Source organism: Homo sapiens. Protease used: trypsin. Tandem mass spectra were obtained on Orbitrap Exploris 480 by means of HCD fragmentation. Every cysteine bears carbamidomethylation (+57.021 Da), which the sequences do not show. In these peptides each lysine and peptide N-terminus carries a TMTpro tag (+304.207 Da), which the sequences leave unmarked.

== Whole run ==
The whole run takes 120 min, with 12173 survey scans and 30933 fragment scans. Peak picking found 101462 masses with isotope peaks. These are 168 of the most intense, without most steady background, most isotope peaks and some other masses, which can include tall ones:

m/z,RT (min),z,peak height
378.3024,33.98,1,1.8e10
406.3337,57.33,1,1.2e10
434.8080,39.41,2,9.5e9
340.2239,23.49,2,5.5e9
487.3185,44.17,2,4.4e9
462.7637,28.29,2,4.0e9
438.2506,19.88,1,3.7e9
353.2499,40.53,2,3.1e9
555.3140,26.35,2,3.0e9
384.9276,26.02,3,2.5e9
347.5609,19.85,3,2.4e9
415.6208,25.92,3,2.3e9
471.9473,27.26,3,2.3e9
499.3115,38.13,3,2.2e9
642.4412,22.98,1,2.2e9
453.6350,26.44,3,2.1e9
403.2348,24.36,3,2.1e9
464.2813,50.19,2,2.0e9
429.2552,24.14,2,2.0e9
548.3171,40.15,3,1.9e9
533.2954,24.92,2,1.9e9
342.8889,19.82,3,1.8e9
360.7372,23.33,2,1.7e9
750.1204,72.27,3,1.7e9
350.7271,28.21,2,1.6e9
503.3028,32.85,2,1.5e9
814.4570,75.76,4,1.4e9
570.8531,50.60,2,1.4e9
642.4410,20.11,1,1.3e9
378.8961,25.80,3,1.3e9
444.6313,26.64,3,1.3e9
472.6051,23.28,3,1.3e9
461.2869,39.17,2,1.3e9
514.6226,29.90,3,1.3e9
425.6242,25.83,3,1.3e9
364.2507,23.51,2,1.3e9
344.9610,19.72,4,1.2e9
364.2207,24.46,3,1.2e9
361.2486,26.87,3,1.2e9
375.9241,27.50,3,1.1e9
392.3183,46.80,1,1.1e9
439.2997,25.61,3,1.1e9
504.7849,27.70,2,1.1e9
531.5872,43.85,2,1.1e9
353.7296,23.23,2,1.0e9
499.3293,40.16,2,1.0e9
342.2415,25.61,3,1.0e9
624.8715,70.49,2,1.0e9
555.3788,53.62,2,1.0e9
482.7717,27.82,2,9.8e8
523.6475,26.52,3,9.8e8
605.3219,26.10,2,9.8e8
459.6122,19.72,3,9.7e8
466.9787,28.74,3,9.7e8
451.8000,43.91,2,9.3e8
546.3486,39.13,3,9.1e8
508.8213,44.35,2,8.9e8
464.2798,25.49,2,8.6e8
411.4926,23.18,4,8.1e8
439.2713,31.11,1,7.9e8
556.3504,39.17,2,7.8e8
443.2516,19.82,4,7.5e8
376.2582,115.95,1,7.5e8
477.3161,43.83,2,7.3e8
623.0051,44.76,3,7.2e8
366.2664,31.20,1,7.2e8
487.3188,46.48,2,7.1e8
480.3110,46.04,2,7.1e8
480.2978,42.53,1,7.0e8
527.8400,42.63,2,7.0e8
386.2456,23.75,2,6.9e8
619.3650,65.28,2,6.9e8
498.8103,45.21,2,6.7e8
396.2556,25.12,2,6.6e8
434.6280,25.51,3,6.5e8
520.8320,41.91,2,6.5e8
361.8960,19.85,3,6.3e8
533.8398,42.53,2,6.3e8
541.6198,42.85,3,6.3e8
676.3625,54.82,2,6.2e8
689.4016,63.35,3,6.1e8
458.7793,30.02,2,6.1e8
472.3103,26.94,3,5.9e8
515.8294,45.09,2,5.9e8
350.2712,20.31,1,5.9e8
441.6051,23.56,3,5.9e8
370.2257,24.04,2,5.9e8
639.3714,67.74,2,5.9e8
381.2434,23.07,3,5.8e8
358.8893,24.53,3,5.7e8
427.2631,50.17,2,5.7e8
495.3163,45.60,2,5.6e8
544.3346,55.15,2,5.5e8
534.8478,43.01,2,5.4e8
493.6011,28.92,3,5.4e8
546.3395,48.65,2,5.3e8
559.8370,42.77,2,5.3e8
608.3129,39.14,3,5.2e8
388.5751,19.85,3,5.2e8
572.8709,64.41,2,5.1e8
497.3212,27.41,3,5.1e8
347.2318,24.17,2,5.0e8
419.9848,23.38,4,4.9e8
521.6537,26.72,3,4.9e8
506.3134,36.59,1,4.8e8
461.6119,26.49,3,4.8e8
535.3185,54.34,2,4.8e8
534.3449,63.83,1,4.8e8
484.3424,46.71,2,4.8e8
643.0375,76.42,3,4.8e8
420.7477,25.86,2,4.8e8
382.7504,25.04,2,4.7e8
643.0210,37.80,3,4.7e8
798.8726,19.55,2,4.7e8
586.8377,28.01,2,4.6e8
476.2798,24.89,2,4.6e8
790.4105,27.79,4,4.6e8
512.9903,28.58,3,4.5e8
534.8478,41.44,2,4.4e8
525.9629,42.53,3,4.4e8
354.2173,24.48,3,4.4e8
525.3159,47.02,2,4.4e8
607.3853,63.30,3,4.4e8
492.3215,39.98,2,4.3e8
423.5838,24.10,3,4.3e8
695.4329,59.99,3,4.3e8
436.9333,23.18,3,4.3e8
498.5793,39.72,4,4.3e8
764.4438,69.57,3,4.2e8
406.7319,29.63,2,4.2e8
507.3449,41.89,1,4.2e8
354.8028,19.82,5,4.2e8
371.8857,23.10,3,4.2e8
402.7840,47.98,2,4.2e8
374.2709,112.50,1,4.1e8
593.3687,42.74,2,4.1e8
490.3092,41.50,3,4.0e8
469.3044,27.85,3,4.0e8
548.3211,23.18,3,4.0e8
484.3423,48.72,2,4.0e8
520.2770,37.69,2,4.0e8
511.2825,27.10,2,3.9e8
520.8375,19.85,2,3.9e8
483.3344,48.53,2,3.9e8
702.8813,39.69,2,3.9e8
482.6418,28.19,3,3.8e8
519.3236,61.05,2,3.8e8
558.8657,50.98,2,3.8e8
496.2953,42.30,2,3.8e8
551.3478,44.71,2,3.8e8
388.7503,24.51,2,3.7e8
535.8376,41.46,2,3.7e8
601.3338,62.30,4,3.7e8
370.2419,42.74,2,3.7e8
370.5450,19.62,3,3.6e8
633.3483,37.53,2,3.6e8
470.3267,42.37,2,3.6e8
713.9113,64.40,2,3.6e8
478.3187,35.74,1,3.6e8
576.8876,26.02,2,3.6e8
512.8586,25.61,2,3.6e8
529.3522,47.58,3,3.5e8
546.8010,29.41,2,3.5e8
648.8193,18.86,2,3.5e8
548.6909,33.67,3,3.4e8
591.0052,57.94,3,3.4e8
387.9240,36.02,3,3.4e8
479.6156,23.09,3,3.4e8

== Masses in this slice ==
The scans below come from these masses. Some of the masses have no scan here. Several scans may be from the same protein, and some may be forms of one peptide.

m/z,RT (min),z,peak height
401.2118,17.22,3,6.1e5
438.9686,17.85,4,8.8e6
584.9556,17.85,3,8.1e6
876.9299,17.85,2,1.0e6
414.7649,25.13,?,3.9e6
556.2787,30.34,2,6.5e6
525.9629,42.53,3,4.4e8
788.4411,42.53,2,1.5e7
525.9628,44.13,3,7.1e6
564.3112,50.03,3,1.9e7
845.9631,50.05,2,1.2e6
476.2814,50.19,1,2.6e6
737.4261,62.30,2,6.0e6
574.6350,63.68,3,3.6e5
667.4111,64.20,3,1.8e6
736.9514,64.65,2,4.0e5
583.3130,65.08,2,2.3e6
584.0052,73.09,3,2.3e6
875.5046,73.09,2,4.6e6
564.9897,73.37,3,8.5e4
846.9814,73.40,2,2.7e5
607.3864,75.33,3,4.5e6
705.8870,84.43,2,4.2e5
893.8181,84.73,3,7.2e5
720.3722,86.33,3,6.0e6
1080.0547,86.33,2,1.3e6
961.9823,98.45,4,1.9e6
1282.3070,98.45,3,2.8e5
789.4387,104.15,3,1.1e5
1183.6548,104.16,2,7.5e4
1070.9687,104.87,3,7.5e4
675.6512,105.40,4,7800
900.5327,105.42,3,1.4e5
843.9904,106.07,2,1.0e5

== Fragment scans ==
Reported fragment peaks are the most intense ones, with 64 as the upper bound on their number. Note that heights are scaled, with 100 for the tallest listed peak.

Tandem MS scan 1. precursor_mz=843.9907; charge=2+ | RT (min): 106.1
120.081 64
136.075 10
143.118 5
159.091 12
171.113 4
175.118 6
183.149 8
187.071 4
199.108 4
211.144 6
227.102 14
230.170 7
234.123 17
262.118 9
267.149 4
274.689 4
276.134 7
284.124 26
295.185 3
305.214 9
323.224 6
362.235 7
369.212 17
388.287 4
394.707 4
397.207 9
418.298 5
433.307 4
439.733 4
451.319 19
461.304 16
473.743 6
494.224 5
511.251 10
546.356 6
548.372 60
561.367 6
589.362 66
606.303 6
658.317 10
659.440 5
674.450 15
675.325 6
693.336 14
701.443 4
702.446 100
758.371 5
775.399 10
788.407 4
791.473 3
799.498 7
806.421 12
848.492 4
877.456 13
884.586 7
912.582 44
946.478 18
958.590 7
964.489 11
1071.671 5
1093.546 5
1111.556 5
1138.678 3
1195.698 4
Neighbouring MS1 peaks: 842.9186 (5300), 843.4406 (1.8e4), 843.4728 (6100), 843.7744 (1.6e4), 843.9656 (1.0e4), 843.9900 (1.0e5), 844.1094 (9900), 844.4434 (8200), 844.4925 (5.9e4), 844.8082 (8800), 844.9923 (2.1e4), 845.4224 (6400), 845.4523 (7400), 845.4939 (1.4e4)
Fragment assignments: y7 = 775.40, b1 = 362.24, b2 = 461.30, b3 = 589.36, b4 = 702.45, b5 = 799.50, b6 = 912.58, b8 = 1138.68, b9 = 1195.70, y7-NH3 = 758.37, a2 = 433.31, a3 = 561.37, a4 = 674.45, a6 = 884.59, int GI-CO = 143.12, int GI = 171.11, int IP-CO = 183.15, int EG = 187.07, int PE-CO = 199.11, int IP = 211.14, int PE = 227.10, int NF-CO = 234.12, int NF = 262.12, int PEG = 284.12, int LPEG = 397.21, int PEGIN = 511.25, int PEGINF = 658.32, immonium F = 120.08, whole tag = 305.21
Suggested sequence: GVQIPLPEGINFV, firm, 99%
Source protein: Phospholipid transfer protein (PLTP, P55058)

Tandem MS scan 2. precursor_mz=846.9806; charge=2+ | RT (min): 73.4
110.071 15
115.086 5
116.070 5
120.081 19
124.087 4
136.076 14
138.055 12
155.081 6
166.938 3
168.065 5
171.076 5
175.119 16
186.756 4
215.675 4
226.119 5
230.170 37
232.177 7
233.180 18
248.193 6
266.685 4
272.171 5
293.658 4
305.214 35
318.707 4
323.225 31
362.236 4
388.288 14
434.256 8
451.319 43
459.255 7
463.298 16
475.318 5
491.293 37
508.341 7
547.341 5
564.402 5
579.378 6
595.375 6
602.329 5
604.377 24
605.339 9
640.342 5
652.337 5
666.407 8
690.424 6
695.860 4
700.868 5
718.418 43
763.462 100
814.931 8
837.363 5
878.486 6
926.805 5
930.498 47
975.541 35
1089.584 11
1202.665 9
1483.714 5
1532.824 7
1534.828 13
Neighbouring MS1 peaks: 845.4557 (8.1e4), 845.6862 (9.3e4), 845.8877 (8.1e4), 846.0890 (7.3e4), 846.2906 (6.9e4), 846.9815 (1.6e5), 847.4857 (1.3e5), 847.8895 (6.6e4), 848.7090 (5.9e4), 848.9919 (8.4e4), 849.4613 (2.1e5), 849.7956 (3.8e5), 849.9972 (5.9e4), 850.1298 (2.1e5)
Fragment assignments: y1 = 451.32, y2 = 579.38, y3 = 666.41, y4 = 763.46, y5 = 878.49, y6 = 975.54, y7 = 1089.58, y8 = 1202.67, b1 = 491.29, b2 = 604.38, b3 = 718.42, b5 = 930.50, a1 = 463.30, a3 = 690.42, whole tag = 305.21
Suggested sequence: WLNPDPSQK, firm, 99%
Source protein: Osteopontin (SPP1, P10451)

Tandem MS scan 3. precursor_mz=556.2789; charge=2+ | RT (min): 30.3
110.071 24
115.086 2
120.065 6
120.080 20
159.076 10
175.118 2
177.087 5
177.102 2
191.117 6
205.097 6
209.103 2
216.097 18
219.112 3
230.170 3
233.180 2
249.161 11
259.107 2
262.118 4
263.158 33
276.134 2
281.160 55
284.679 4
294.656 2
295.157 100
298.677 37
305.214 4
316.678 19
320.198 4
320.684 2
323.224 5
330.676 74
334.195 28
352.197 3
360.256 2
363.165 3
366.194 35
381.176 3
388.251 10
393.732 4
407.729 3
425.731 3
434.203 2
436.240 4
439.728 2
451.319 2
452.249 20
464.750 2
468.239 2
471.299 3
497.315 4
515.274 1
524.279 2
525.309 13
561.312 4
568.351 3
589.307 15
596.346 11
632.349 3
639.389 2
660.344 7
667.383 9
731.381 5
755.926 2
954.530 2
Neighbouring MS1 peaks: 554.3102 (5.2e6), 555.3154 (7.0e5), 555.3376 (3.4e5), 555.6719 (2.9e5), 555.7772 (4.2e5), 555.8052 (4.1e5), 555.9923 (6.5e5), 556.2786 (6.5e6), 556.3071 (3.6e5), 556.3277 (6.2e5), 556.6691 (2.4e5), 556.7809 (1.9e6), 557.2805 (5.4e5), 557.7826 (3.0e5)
Fragment assignments: y1 = 120.07, y2 = 177.09, y4 = 381.18, b1 = 452.25, b2 = 589.31, b3 = 660.34, b4 = 731.38, b4²⁺ = 366.19, b5²⁺ = 439.73, b6²⁺ = 468.24, y2-H2O = 159.08, y3-H2O = 216.10, y4-H2O = 363.17, y5-H2O = 434.20, b2-CH4SO = 525.31, b3-CH4SO = 596.35, b4-CH4SO = 667.38, a2 = 561.31, a3 = 632.35, p-CH4SO²⁺ = 524.28, int FGG = 262.12, int AFG = 276.13, immonium H = 110.07, immonium F = 120.08, whole tag = 305.21
Suggested sequence: M(ox)HAAFGGT, firm, 99%
Source protein: Phospholipid transfer protein (PLTP, P55058)

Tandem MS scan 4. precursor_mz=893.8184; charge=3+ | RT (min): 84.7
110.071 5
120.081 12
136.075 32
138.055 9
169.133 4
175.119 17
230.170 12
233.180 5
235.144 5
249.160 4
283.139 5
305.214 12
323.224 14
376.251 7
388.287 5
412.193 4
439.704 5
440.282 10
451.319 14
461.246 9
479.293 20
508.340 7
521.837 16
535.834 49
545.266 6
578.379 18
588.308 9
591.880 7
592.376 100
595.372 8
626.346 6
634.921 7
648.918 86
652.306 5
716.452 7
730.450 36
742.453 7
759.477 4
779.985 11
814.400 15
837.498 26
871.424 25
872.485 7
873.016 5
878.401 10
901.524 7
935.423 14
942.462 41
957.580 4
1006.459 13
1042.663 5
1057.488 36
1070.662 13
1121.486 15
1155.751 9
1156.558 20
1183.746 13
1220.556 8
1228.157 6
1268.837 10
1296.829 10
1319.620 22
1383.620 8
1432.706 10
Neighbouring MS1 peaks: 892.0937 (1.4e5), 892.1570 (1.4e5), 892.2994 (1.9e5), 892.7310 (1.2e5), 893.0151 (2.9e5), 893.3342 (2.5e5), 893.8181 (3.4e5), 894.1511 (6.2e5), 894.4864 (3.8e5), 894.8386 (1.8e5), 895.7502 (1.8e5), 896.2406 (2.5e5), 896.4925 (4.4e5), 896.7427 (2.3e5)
Fragment assignments: y1 = 175.12, y5 = 652.31, y7 = 878.40, y7²⁺ = 439.70, y8 = 935.42, y9 = 1006.46, y10 = 1121.49, y11 = 1220.56, y12 = 1383.62, b4 = 759.48, b6 = 957.58, b6²⁺ = 479.29, b7 = 1070.66, b7²⁺ = 535.83, b8 = 1183.75, b8²⁺ = 592.38, b9 = 1296.83, b9²⁺ = 648.92, b10²⁺ = 730.45, b11²⁺ = 779.99, b12²⁺ = 837.50, b13²⁺ = 873.02, b14²⁺ = 901.52, y5-CH4SO = 588.31, y7-CH4SO = 814.40, y8-CH4SO = 871.42, y9-CH4SO = 942.46, y10-CH4SO = 1057.49, y11-CH4SO = 1156.56, y12-CH4SO = 1319.62, y13-CH4SO = 1432.71, b4-NH3 = 742.45, a7 = 1042.66, a8 = 1155.75, a9 = 1268.84, p-CH4SO³⁺ = 872.49, int GQP = 283.14, immonium Y = 136.08, whole tag = 305.21
Suggested sequence: RIGQPTLLLYVDAGPETM(ox)TQR, firm, 99%
Source protein: Adenylate kinase isoenzyme 1 (AK1, P00568)

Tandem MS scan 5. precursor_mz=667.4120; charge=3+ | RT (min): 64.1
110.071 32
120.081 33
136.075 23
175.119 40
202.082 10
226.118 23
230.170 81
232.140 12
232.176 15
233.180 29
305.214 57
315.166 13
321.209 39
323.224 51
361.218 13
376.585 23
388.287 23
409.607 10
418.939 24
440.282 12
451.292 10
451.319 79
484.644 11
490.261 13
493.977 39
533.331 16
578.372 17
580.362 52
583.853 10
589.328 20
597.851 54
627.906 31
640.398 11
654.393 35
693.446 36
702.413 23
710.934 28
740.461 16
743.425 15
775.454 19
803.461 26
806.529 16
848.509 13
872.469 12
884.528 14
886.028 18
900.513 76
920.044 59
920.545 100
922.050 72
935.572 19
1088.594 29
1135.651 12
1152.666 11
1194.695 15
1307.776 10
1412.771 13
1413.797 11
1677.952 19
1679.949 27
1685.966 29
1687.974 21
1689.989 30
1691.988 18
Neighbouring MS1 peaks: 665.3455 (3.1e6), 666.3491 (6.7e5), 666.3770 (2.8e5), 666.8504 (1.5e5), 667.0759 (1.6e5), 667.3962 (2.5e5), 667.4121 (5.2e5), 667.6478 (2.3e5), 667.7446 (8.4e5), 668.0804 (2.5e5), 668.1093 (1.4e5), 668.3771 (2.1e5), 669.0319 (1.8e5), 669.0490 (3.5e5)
Fragment assignments: y1 = 451.32, y2 = 580.36, y3 = 693.45, y4 = 806.53, y5 = 935.57, y7 = 1135.65, b5²⁺ = 533.33, b6 = 1194.70, b6²⁺ = 597.85, b7 = 1307.78, b7²⁺ = 654.39, b8²⁺ = 710.93, b9²⁺ = 775.45, whole tag = 305.21
Suggested sequence: GAKAEEILEK, firm, 99%
Source protein: Large ribosomal subunit protein uL5 (RPL11, P62913)

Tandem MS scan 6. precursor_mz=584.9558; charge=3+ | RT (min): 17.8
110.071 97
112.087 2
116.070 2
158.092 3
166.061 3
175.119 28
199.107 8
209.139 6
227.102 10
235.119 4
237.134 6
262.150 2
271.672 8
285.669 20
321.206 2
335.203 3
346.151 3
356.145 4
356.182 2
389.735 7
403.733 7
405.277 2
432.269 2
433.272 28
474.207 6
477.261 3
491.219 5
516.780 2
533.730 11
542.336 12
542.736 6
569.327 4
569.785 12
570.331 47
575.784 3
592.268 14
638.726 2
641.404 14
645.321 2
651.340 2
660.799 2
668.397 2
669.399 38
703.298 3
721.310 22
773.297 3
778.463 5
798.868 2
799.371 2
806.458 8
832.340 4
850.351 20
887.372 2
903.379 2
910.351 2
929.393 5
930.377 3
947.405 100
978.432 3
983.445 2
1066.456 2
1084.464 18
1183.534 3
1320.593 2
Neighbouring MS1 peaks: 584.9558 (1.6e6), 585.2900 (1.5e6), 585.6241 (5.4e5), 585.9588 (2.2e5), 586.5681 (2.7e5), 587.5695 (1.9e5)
Fragment assignments: y1 = 175.12, y5 = 491.22, y6 = 592.27, y7 = 721.31, y8 = 850.35, y9 = 947.41, y9²⁺ = 474.21, y10 = 1084.46, y10²⁺ = 542.74, y11 = 1183.53, y12 = 1320.59, y12²⁺ = 660.80, b1 = 433.27, b2 = 570.33, b2²⁺ = 285.67, b3 = 669.40, b3²⁺ = 335.20, b4 = 806.46, b4²⁺ = 403.73, b6²⁺ = 516.78, y1-NH3 = 158.09, y7-H2O = 703.30, y8-H2O = 832.34, y9-H2O = 929.39, y9-NH3 = 930.38, y10-H2O = 1066.46, y10-H2O²⁺ = 533.73, a1 = 405.28, a2 = 542.34, a3 = 641.40, a4 = 778.46, int PE-CO = 199.11, int HV-CO = 209.14, int PE = 227.10, int HP = 235.12, int HV = 237.13, int PEE = 356.15, immonium H = 110.07, immonium R-NH3 = 112.09
Suggested sequence: QHVHPEETGGSDR, firm, 99%
Source protein: Ribonuclease 4 (RNASE4, P34096)

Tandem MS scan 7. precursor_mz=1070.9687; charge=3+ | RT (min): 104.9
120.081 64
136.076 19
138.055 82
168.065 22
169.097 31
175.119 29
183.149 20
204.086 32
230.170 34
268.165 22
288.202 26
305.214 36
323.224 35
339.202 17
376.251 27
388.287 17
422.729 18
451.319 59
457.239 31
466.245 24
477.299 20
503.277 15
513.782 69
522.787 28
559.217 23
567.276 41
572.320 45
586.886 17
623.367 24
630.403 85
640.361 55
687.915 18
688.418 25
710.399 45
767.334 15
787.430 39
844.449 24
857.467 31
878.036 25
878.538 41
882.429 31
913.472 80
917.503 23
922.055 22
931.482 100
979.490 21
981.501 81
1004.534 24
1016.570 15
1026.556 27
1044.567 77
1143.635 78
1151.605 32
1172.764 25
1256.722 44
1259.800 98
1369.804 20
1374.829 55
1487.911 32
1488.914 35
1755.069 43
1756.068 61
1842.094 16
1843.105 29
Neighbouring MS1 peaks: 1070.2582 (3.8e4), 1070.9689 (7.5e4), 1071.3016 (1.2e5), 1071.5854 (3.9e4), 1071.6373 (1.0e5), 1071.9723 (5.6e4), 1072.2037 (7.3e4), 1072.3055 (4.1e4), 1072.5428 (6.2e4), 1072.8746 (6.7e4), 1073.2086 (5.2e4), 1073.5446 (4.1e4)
Fragment assignments: y1 = 175.12, y2 = 288.20, y7 = 1172.76, y7²⁺ = 586.89, y8 = 1259.80, y8²⁺ = 630.40, y9 = 1374.83, y9²⁺ = 687.92, y10 = 1487.91, y13 = 1755.07, y13²⁺ = 878.04, y14 = 1842.09, b1 = 376.25, b2 = 477.30, b3 = 640.36, b4 = 787.43, b5 = 844.45, b6 = 931.48, b7 = 1044.57, b8 = 1143.64, b9 = 1256.72, b10 = 1369.80, b6-H2O = 913.47, b7-H2O = 1026.56, a7 = 1016.57, int PA = 169.10, int PAV = 268.17, immonium F = 120.08, immonium Y = 136.08, whole tag = 305.21, y9²⁺ iso1 = 688.42, y13²⁺ iso1 = 878.54, y10 iso1 = 1488.91, y13 iso1 = 1756.07, y14 iso1 = 1843.11
Suggested sequence: ATYFGSIVLLSPAVIDSPLKLELR, firm, 99%
Source protein: Phospholipid transfer protein (PLTP, P55058)

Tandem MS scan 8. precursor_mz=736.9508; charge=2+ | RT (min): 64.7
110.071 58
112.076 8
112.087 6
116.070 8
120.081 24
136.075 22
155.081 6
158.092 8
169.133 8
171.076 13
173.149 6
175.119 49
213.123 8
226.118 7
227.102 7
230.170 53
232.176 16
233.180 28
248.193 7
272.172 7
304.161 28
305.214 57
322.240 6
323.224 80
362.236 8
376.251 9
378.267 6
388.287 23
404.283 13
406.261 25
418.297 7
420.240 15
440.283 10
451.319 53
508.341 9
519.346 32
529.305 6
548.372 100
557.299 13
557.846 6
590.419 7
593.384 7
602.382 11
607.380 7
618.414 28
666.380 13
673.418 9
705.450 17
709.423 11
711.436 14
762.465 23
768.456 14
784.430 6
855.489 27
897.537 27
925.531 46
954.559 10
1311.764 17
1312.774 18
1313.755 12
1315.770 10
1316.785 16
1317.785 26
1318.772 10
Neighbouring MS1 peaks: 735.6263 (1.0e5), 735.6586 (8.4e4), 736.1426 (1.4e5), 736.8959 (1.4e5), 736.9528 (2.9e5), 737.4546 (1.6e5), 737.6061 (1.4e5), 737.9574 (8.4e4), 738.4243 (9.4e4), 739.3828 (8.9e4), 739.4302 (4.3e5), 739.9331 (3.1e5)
Fragment assignments: y1 = 451.32, y2 = 548.37, y3 = 711.44, y4 = 768.46, y5 = 855.49, y6 = 954.56, b1 = 406.26, b2 = 519.35, b3 = 618.41, b4 = 705.45, b5 = 762.47, b6 = 925.53, a1 = 378.27, a3 = 590.42, a6 = 897.54, immonium Y = 136.08, whole tag = 305.21
Suggested sequence: TLVSGYPK, firm, 99%
Source protein: Hemopexin (HPX, P02790)

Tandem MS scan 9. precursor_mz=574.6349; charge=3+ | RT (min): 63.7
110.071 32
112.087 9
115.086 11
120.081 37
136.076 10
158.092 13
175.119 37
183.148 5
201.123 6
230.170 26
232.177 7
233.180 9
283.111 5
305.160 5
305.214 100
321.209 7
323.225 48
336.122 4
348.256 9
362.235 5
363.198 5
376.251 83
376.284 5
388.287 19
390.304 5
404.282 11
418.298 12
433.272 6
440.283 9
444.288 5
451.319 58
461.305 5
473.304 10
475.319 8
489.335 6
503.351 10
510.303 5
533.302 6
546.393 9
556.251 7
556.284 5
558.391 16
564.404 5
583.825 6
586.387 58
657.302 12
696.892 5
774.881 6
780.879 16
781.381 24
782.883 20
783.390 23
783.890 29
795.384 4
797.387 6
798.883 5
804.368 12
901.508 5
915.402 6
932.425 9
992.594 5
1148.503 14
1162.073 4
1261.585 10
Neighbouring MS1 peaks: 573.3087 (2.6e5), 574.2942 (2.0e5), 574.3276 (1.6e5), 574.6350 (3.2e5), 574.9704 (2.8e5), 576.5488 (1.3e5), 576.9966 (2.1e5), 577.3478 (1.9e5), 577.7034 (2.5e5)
Fragment assignments: y1 = 175.12, y4 = 556.25, y5 = 657.30, y6 = 804.37, y7 = 932.43, y9 = 1148.50, y10 = 1261.59, b6²⁺ = 533.30, b7²⁺ = 583.83, y1-NH3 = 158.09, y2-NH3 = 305.16, y7-NH3 = 915.40, b5-NH3 = 901.51, immonium R-NH3 = 112.09, immonium F = 120.08, whole tag = 305.21
Suggested sequence: RISEQFTAM(diox)FR, good, 85%
Source protein: Tubulin beta-4B chain (TUBB4B, P68371) (or a close relative)

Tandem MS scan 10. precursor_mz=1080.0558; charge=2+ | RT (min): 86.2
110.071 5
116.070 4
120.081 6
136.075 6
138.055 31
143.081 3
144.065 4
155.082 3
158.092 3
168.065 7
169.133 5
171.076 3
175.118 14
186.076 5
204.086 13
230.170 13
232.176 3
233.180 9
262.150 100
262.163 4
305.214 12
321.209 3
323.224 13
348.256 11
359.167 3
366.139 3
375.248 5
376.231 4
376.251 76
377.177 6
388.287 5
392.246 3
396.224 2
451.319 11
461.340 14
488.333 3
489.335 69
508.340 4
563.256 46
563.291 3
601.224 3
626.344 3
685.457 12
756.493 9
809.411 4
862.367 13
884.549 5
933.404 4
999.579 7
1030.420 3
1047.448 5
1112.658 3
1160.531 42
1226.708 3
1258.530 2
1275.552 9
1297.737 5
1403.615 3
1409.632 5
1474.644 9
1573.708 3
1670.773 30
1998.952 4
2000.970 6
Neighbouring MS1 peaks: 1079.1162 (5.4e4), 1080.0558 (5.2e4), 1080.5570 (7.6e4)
Fragment assignments: y1 = 175.12, y2 = 262.15, y3 = 377.18, y4 = 563.26, y7 = 862.37, y8 = 933.40, y9 = 1047.45, y10 = 1160.53, y11 = 1275.55, y12 = 1403.62, y13 = 1474.64, y14 = 1573.71, y15 = 1670.77, b1 = 376.25, b2 = 489.34, b4 = 685.46, b5 = 756.49, b6 = 884.55, b7 = 999.58, b8 = 1112.66, b9 = 1226.71, b10 = 1297.74, y1-NH3 = 158.09, y3-H2O = 359.17, y9-NH3 = 1030.42, y11-NH3 = 1258.53, a1 = 348.26, a2 = 461.34, int PVAQ = 396.22, int PSDWD = 601.22, whole tag = 305.21
Suggested sequence: AIPVAQDLNAPSDWDSR, firm, 99%
Source protein: Osteopontin (SPP1, P10451)

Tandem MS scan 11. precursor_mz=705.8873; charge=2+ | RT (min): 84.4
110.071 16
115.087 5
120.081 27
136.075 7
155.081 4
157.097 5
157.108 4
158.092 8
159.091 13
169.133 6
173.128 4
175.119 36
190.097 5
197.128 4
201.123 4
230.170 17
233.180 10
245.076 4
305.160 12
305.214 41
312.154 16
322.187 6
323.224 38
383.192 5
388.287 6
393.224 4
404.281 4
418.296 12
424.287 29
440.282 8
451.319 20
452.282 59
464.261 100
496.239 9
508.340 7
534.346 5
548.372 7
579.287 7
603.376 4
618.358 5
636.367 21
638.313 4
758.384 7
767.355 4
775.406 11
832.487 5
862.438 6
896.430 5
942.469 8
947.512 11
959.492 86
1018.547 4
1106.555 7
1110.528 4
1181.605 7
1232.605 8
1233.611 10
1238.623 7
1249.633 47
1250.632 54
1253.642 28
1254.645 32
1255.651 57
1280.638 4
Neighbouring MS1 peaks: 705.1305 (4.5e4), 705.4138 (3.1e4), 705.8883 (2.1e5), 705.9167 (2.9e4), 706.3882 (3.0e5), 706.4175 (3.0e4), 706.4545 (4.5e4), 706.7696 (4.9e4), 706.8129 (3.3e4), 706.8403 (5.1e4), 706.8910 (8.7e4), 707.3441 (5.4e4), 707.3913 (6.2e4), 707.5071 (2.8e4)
Fragment assignments: y1 = 175.12, y2 = 322.19, y3 = 393.22, y4 = 464.26, y5 = 579.29, y7 = 775.41, y8 = 862.44, y9 = 959.49, b1 = 452.28, b3 = 636.37, b5 = 832.49, b6 = 947.51, b7 = 1018.55, y1-H2O = 157.11, y1-NH3 = 158.09, y2-NH3 = 305.16, y7-NH3 = 758.38, y9-NH3 = 942.47, b3-H2O = 618.36, a1 = 424.29, int PV-CO = 169.13, int PV = 197.13, int PVD = 312.15, int PVDA = 383.19, int PSPVD = 496.24, immonium F = 120.08, whole tag = 305.21
Suggested sequence: FPSPVDAAFR, firm, 99%
Source protein: Hemopexin (HPX, P02790)

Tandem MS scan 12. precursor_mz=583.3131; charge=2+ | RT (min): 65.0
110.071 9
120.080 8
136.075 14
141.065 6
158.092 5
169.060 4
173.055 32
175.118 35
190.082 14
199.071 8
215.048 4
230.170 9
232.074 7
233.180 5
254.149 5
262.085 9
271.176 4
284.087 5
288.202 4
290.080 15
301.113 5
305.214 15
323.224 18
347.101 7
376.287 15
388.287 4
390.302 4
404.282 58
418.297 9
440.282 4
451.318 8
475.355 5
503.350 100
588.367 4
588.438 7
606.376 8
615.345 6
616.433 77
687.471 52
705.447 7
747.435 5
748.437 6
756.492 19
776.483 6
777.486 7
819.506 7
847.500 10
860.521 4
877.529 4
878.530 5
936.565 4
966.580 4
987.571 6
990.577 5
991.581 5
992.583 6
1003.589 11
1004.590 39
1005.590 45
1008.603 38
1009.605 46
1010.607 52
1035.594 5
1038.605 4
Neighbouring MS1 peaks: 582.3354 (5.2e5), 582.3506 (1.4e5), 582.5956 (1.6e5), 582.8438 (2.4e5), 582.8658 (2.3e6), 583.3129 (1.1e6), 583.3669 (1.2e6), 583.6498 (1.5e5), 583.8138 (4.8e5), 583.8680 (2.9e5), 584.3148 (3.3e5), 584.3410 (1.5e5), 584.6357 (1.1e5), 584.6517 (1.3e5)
Fragment assignments: y2 = 190.08, b1 = 404.28, b2 = 503.35, b3 = 616.43, b4 = 687.47, b5 = 847.50, y2-NH3 = 173.06, y3-H2O = 301.11, a1 = 376.29, a2 = 475.36, a3 = 588.44, a5 = 819.51, int CEG = 347.10, whole tag = 305.21
Suggested sequence: VVIACEGN, firm, 98%
Source protein: Ribonuclease 4 (RNASE4, P34096)

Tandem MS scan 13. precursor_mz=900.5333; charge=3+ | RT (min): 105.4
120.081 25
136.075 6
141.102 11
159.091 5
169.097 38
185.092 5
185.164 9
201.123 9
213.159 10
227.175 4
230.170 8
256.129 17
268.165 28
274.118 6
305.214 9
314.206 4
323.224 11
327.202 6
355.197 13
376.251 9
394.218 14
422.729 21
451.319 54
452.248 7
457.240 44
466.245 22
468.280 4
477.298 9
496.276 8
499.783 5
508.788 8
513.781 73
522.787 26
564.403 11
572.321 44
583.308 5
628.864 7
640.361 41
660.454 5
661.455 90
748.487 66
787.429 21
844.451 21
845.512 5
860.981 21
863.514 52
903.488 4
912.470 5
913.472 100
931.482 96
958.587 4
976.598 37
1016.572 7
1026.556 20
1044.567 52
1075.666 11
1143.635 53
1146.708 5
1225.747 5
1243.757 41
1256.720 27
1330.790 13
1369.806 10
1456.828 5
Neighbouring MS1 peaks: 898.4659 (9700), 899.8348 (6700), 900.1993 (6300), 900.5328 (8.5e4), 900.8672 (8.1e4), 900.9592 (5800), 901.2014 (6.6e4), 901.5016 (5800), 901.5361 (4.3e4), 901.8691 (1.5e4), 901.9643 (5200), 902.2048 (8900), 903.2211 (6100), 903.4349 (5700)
Compared with scan 7, the neutral mass is about 511.31 Da lighter. Shared peaks include that scan's b3, b4, b5, b6, b7, b8, b9 and b10. Shifted by that mass: that scan's y7 to 661.46 (y3 here), y8 to 748.49 (y4 here), y9 to 863.51 (y5 here), y10 to 976.60 (y6 here), y13 to 1243.76 (y9 here).
Fragment assignments: y1 = 451.32, y2 = 564.40, y3 = 661.46, y4 = 748.49, y5 = 863.51, y6 = 976.60, y7 = 1075.67, y8 = 1146.71, y9 = 1243.76, y10 = 1330.79, b1 = 376.25, b2 = 477.30, b3 = 640.36, b4 = 787.43, b5 = 844.45, b6 = 931.48, b7 = 1044.57, b8 = 1143.64, b9 = 1256.72, b10 = 1369.81, b11 = 1456.83, y6-H2O = 958.59, y9-H2O = 1225.75, b6-H2O = 913.47, b7-H2O = 1026.56, a6 = 903.49, a7 = 1016.57, int PA-CO = 141.10, int PA = 169.10, int SP = 185.09, int IV-CO = 185.16, int SI = 201.12, int IV = 213.16, int LL = 227.18, int SPA = 256.13, int PAV = 268.17, int LLS = 314.21, int SPAV = 355.20, int PAVID = 496.28, int PAVIDS = 583.31, immonium F = 120.08, immonium Y = 136.08, whole tag = 305.21
Suggested sequence: ATYFGSIVLLSPAVIDSPLK, firm, 99%
Source protein: Phospholipid transfer protein (PLTP, P55058)

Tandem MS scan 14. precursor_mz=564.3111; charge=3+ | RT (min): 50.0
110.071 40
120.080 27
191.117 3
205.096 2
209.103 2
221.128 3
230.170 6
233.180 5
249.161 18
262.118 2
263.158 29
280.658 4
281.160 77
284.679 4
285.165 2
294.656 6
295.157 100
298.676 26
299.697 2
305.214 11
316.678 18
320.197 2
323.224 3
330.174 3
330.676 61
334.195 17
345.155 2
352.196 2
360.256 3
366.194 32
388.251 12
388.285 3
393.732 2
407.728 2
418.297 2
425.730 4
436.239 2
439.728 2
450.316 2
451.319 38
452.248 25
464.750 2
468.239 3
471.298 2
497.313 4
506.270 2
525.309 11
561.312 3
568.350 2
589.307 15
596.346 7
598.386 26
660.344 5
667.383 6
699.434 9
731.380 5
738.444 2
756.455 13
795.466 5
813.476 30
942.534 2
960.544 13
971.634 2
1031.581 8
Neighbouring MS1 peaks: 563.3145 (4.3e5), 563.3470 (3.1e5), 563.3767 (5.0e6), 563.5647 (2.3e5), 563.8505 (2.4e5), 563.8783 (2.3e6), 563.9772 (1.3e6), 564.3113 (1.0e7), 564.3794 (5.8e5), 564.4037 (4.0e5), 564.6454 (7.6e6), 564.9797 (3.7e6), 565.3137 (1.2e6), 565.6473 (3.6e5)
Compared with scan 3, this peptide measures about 579.37 Da heavier. The peaks in common include scan 3's b1, b2, b3, b4, b4²⁺, b5²⁺ and b6²⁺. Moved by the same mass: scan 3's y1 to 699.43 (y3 here), y2 to 756.46 (y4 here), y4 to 960.54 (y6 here).
Fragment assignments: y1 = 451.32, y2 = 598.39, y2²⁺ = 299.70, y3 = 699.43, y4 = 756.46, y5 = 813.48, y6 = 960.54, y7 = 1031.58, b1 = 452.25, b2 = 589.31, b2²⁺ = 295.16, b3 = 660.34, b3²⁺ = 330.68, b4 = 731.38, b4²⁺ = 366.19, b5²⁺ = 439.73, b6²⁺ = 468.24, y4-H2O = 738.44, y5-H2O = 795.47, y6-H2O = 942.53, b2-CH4SO = 525.31, b3-CH4SO = 596.35, b4-CH4SO = 667.38, a2 = 561.31, int FG = 205.10, int HA = 209.10, int FGG = 262.12, immonium H = 110.07, immonium F = 120.08, whole tag = 305.21
Suggested sequence: M(ox)HAAFGGTFK, firm, 99%
Source protein: Phospholipid transfer protein (PLTP, P55058)

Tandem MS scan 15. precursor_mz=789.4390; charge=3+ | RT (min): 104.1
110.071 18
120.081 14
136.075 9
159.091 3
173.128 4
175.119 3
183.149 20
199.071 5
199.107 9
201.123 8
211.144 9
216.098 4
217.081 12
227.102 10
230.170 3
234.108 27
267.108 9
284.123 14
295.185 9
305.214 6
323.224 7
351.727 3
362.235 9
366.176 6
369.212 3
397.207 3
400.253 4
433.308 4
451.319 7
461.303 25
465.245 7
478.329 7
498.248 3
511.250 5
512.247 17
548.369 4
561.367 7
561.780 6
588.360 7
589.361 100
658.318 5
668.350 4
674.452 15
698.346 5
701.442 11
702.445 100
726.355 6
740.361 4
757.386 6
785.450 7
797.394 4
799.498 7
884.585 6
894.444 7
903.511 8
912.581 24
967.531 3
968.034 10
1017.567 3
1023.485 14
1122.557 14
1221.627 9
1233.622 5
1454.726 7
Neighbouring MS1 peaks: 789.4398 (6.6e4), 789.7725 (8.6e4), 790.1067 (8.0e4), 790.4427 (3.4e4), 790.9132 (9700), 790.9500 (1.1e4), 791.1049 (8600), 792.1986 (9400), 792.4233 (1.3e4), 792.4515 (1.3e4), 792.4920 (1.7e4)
Compared with scan 1, the neutral mass is about 679.33 Da heavier. Shared peaks include that scan's b1, b2, b3, b4, b5 and b6. Shifted by that mass: scan 1's y7 to 1454.73 (y13 here).
Fragment assignments: y2 = 234.11, y6 = 698.35, y13 = 1454.73, b1 = 362.24, b2 = 461.30, b3 = 589.36, b4 = 702.45, b5 = 799.50, b6 = 912.58, b14²⁺ = 903.51, b15²⁺ = 968.03, b16²⁺ = 1017.57, y2-H2O = 216.10, y2-NH3 = 217.08, a2 = 433.31, a3 = 561.37, a4 = 674.45, a6 = 884.59, int VT-CO = 173.13, int IP-CO = 183.15, int PE-CO = 199.11, int VT = 201.12, int IP = 211.14, int PE = 227.10, int HE = 267.11, int PEG = 284.12, int VHE = 366.18, int LPEG = 397.21, int VHEV = 465.25, int NFVH = 498.25, int PEGIN = 511.25, int PEGINF = 658.32, immonium H = 110.07, immonium F = 120.08, whole tag = 305.21
Suggested sequence: GVQIPLPEGINFVHEVVTN, firm, 99%
Source protein: Phospholipid transfer protein (PLTP, P55058)

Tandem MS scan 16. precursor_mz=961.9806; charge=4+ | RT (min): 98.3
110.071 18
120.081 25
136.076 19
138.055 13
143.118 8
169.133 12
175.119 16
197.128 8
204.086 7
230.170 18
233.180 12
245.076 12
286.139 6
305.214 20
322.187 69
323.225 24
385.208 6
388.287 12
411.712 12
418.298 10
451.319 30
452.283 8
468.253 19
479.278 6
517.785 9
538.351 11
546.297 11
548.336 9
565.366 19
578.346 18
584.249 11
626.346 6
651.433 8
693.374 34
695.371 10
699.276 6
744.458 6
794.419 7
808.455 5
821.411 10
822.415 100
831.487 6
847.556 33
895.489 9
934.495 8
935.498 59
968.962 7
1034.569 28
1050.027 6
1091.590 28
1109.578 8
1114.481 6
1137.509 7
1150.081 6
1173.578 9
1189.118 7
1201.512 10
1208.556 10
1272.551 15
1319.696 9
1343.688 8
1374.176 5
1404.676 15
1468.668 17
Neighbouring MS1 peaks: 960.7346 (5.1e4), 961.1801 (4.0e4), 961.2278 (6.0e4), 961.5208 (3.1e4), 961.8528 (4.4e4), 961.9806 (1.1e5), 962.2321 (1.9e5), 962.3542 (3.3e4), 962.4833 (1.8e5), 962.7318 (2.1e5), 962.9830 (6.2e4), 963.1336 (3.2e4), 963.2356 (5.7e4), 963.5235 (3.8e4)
Fragment assignments: y1 = 175.12, y2 = 322.19, y4 = 584.25, y5 = 699.28, y9 = 1114.48, y10 = 1201.51, y11 = 1272.55, y13 = 1468.67, b2 = 479.28, b3 = 578.35, b4 = 693.37, b5 = 822.42, b6 = 935.50, b7 = 1034.57, b8 = 1091.59, b10 = 1319.70, b16²⁺ = 1189.12, y10-CH4SO = 1137.51, y11-CH4SO = 1208.56, y13-CH4SO = 1404.68, a5 = 794.42, int PV-CO = 169.13, int PV = 197.13, int DE = 245.08, int GID = 286.14, int VGID = 385.21, int KD = 548.34, int M(ox)KD = 695.37, int KDPV = 744.46, int LM(ox)KD = 808.46, immonium F = 120.08, immonium Y = 136.08, whole tag = 305.21
Suggested sequence: SSVDELVGIDYSLM(ox)KDPVASTSNLDM(ox)DFR, firm, 99%
Source protein: Phospholipid transfer protein (PLTP, P55058)

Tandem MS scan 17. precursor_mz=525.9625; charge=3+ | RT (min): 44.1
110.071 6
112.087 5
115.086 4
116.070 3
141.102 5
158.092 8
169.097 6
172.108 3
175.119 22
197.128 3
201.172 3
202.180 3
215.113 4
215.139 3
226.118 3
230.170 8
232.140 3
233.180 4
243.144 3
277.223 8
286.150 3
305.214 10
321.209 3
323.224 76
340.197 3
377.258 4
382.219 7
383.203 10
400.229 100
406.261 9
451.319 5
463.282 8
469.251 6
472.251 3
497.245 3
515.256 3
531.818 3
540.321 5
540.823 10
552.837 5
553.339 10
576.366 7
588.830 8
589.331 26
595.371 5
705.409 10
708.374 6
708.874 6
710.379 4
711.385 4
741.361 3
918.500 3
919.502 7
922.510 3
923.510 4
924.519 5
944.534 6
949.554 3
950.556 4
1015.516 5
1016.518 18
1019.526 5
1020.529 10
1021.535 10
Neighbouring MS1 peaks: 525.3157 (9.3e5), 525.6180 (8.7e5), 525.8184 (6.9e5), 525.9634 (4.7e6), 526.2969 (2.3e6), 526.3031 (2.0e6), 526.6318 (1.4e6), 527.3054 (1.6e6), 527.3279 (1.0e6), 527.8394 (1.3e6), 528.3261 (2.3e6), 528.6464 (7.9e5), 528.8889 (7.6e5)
Fragment assignments: y1 = 175.12, y2 = 232.14, y4 = 400.23, y5 = 515.26, b1 = 406.26, b2 = 463.28, b3 = 576.37, b4 = 705.41, b8²⁺ = 588.83, y1-NH3 = 158.09, y2-NH3 = 215.11, y3-NH3 = 286.15, y4-H2O = 382.22, y4-NH3 = 383.20, y5-H2O = 497.25, y7-NH3 = 741.36, int PAG = 226.12, int LSRD = 472.25, immonium R-NH3 = 112.09, whole tag = 305.21
Suggested sequence: TGLELSRDPAGR, firm, 99%
Source protein: Phospholipid transfer protein (PLTP, P55058)

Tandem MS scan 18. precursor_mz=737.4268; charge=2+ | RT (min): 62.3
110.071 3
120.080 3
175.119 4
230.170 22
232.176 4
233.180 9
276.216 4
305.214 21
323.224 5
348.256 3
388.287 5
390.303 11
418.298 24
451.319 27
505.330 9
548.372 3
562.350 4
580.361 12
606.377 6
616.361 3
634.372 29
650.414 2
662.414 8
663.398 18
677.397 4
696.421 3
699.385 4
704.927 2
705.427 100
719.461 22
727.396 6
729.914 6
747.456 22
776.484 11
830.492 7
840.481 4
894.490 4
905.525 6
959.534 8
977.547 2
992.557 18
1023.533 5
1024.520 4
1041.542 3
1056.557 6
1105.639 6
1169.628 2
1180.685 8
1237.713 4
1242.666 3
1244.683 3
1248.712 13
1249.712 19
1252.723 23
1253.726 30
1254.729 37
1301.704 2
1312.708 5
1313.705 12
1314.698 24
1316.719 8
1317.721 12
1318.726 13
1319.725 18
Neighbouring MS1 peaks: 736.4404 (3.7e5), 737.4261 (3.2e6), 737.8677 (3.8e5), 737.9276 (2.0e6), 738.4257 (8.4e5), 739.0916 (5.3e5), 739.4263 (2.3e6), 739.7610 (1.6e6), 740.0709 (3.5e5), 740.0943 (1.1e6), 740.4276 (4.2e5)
Fragment assignments: y1 = 451.32, y2 = 580.36, y3 = 727.40, y4 = 840.48, y6 = 1056.56, b1 = 418.30, b2 = 505.33, b3 = 634.37, b4 = 747.46, b5 = 894.49, b6 = 1023.53, y2-H2O = 562.35, y3-CH4SO = 663.40, y4-CH4SO = 776.48, y5-CH4SO = 905.53, y6-CH4SO = 992.56, b3-H2O = 616.36, b5-CH4SO = 830.49, b6-CH4SO = 959.53, a1 = 390.30, a3 = 606.38, a4 = 719.46, p-CH4SO²⁺ = 705.43, whole tag = 305.21
Suggested sequence: LSEIM(ox)EK, firm, 98%
Source protein: Adenylate kinase isoenzyme 1 (AK1, P00568)

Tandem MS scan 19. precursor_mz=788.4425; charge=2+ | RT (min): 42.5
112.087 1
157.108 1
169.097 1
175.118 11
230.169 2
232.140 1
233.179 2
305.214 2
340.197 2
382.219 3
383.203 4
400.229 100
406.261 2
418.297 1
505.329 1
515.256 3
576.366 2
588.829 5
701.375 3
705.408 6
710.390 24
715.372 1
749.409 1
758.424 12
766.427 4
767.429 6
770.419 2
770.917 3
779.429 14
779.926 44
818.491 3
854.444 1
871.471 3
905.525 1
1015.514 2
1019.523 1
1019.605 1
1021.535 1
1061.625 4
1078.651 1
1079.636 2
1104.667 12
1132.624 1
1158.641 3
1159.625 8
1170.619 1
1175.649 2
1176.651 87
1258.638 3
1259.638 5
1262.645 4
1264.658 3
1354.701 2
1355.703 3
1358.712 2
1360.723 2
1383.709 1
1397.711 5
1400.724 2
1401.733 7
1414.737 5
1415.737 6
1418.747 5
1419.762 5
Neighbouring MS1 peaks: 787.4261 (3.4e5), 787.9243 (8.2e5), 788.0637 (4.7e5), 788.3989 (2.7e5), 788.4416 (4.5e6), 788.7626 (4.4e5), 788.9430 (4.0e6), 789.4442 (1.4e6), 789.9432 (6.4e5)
The same neutral mass as scan 17, in a different charge state, but 2 min earlier. Shared peaks include scan 17's b1, b3, b4, b8²⁺, y1, y2, y4 and y5.
Fragment assignments: y1 = 175.12, y2 = 232.14, y4 = 400.23, y5 = 515.26, y8 = 871.47, y11 = 1170.62, b1 = 406.26, b3 = 576.37, b4 = 705.41, b5 = 818.49, b6 = 905.53, b7 = 1061.63, b8 = 1176.65, b8²⁺ = 588.83, y1-H2O = 157.11, y4-H2O = 382.22, y4-NH3 = 383.20, y8-NH3 = 854.44, b8-H2O = 1158.64, b8-NH3 = 1159.63, p-H2O²⁺ = 779.43, p-NH3²⁺ = 779.93, int PA = 169.10, immonium R-NH3 = 112.09, whole tag = 305.21
Suggested sequence: TGLELSRDPAGR, firm, 99%
Source protein: Phospholipid transfer protein (PLTP, P55058)

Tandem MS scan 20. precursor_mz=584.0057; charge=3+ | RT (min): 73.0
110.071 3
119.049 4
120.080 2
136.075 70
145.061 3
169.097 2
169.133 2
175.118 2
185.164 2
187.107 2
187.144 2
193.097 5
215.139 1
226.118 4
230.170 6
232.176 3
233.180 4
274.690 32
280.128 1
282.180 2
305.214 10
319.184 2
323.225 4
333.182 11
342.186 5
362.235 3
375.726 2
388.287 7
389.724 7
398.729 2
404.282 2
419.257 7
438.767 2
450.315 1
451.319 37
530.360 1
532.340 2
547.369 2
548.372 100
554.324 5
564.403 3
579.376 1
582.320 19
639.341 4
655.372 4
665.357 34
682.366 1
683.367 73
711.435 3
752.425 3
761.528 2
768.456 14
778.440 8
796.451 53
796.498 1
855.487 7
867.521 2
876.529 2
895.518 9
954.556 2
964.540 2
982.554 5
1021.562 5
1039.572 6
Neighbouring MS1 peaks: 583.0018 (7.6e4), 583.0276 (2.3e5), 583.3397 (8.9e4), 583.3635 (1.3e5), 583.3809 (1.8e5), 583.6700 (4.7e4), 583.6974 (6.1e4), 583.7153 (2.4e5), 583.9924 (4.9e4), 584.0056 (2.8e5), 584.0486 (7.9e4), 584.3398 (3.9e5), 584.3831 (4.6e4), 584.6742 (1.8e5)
Relative to scan 8, this peptide measures about 277.11 Da heavier. Recurring here: that scan's y1, y2, y3, y4, y5 and y6. Moved by the same mass: scan 8's b1 to 683.37 (b4 here), b2 to 796.45 (b5 here), b3 to 895.52 (b6 here), b4 to 982.55 (b7 here), b5 to 1039.57 (b8 here).
Fragment assignments: y1 = 451.32, y2 = 548.37, y2²⁺ = 274.69, y3 = 711.44, y4 = 768.46, y5 = 855.49, y6 = 954.56, b1 = 362.24, b2 = 419.26, b3 = 582.32, b4 = 683.37, b5 = 796.45, b6 = 895.52, b7 = 982.55, b8 = 1039.57, y2-H2O = 530.36, b4-H2O = 665.36, b5-H2O = 778.44, b7-H2O = 964.54, b8-H2O = 1021.56, a3 = 554.32, a4 = 655.37, a6 = 867.52, int SG = 145.06, int VS-H2O = 169.10, int VS = 187.11, int TL-CO = 187.14, int TL = 215.14, immonium Y = 136.08, whole tag = 305.21
Suggested sequence: GGYTLVSGYPK, firm, 99%
Source protein: Hemopexin (HPX, P02790)

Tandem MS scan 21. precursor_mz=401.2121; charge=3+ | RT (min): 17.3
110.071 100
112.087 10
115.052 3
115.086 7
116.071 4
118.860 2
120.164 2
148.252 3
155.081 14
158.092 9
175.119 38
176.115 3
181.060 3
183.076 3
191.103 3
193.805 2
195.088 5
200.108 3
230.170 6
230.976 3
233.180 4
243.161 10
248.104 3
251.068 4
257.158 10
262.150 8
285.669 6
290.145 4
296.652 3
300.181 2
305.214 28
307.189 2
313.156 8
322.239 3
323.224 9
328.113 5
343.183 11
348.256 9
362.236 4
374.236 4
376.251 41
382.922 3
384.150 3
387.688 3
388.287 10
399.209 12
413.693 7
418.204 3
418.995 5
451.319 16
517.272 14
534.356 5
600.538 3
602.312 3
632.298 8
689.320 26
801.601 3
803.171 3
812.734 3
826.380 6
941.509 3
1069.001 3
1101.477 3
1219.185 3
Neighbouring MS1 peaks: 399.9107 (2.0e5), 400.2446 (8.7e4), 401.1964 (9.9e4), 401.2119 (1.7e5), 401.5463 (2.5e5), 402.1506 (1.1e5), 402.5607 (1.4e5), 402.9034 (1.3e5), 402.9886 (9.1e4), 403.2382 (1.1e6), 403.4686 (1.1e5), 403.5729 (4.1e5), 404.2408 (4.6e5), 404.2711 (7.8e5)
Fragment assignments: y1 = 175.12, y2 = 290.15, y3 = 418.20, y4 = 517.27, y5 = 632.30, y6 = 689.32, y7 = 826.38, y7²⁺ = 413.69, b1 = 376.25, b2²⁺ = 257.16, b3²⁺ = 285.67, b4²⁺ = 343.18, y1-NH3 = 158.09, a1 = 348.26, int HG = 195.09, immonium H = 110.07, immonium R-NH3 = 112.09, whole tag = 305.21
Suggested sequence: AHGN(deam)VQDR, firm, 99%
Source protein: DNA damage-binding protein 1 (DDB1, Q16531)

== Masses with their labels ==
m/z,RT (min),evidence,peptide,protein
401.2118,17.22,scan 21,AHGN(deam)VQDR,DDB1
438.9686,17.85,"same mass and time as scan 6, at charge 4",QHVHPEETGGSDR,RNASE4
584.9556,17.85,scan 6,QHVHPEETGGSDR,RNASE4
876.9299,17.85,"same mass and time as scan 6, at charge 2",QHVHPEETGGSDR,RNASE4
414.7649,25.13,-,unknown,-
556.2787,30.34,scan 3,M(ox)HAAFGGT,PLTP
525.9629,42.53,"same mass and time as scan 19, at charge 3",TGLELSRDPAGR,PLTP
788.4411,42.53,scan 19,TGLELSRDPAGR,PLTP
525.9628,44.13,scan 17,TGLELSRDPAGR,PLTP
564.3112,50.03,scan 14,M(ox)HAAFGGTFK,PLTP
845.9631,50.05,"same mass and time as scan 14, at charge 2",M(ox)HAAFGGTFK,PLTP
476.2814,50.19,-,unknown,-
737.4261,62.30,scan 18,LSEIM(ox)EK,AK1
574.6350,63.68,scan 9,RISEQFTAM(diox)FR,TUBB4B (or a close relative)
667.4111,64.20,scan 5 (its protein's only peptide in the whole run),GAKAEEILEK,RPL11 (rests on one peptide)
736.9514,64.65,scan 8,TLVSGYPK,HPX
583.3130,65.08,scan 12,VVIACEGN,RNASE4
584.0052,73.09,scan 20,GGYTLVSGYPK,HPX
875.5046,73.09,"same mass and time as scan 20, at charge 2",GGYTLVSGYPK,HPX
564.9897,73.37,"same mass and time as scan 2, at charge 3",WLNPDPSQK,SPP1
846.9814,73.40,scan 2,WLNPDPSQK,SPP1
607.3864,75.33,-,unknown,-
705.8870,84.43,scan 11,FPSPVDAAFR,HPX
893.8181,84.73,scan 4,RIGQPTLLLYVDAGPETM(ox)TQR,AK1
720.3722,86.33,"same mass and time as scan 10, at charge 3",AIPVAQDLNAPSDWDSR,SPP1
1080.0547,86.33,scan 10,AIPVAQDLNAPSDWDSR,SPP1
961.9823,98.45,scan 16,SSVDELVGIDYSLM(ox)KDPVASTSNLDM(ox)DFR,PLTP
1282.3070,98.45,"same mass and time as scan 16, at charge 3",SSVDELVGIDYSLM(ox)KDPVASTSNLDM(ox)DFR,PLTP
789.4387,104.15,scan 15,GVQIPLPEGINFVHEVVTN,PLTP
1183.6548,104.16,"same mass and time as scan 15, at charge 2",GVQIPLPEGINFVHEVVTN,PLTP
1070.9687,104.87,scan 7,ATYFGSIVLLSPAVIDSPLKLELR,PLTP
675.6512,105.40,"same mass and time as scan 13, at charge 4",ATYFGSIVLLSPAVIDSPLK,PLTP
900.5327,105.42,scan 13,ATYFGSIVLLSPAVIDSPLK,PLTP
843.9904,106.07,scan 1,GVQIPLPEGINFV,PLTP

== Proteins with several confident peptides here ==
- Scans 1, 3, 7, 13, 14, 15, 16, 17 and 19: 8 peptides of Phospholipid transfer protein (PLTP, P55058). These scans cover residues 127-138, 153-162, 207-235, 305-328 and 433-451 of its 493 residues.
- Scans 2 and 10: 2 peptides of Osteopontin (SPP1, P10451). These scans cover residues 43-51 and 204-220 of its 314 residues.
- Scans 4 and 18: 2 peptides of Adenylate kinase isoenzyme 1 (AK1, P00568). These scans cover residues 57-63 and 108-128 of its 194 residues.
- Scans 6 and 12: 2 peptides of Ribonuclease 4 (RNASE4, P34096). These scans cover residues 39-51 and 131-138 of its 147 residues.
- Scans 8, 11 and 20: 3 peptides of Hemopexin (HPX, P02790). These scans cover residues 93-102 and 333-343 of its 462 residues.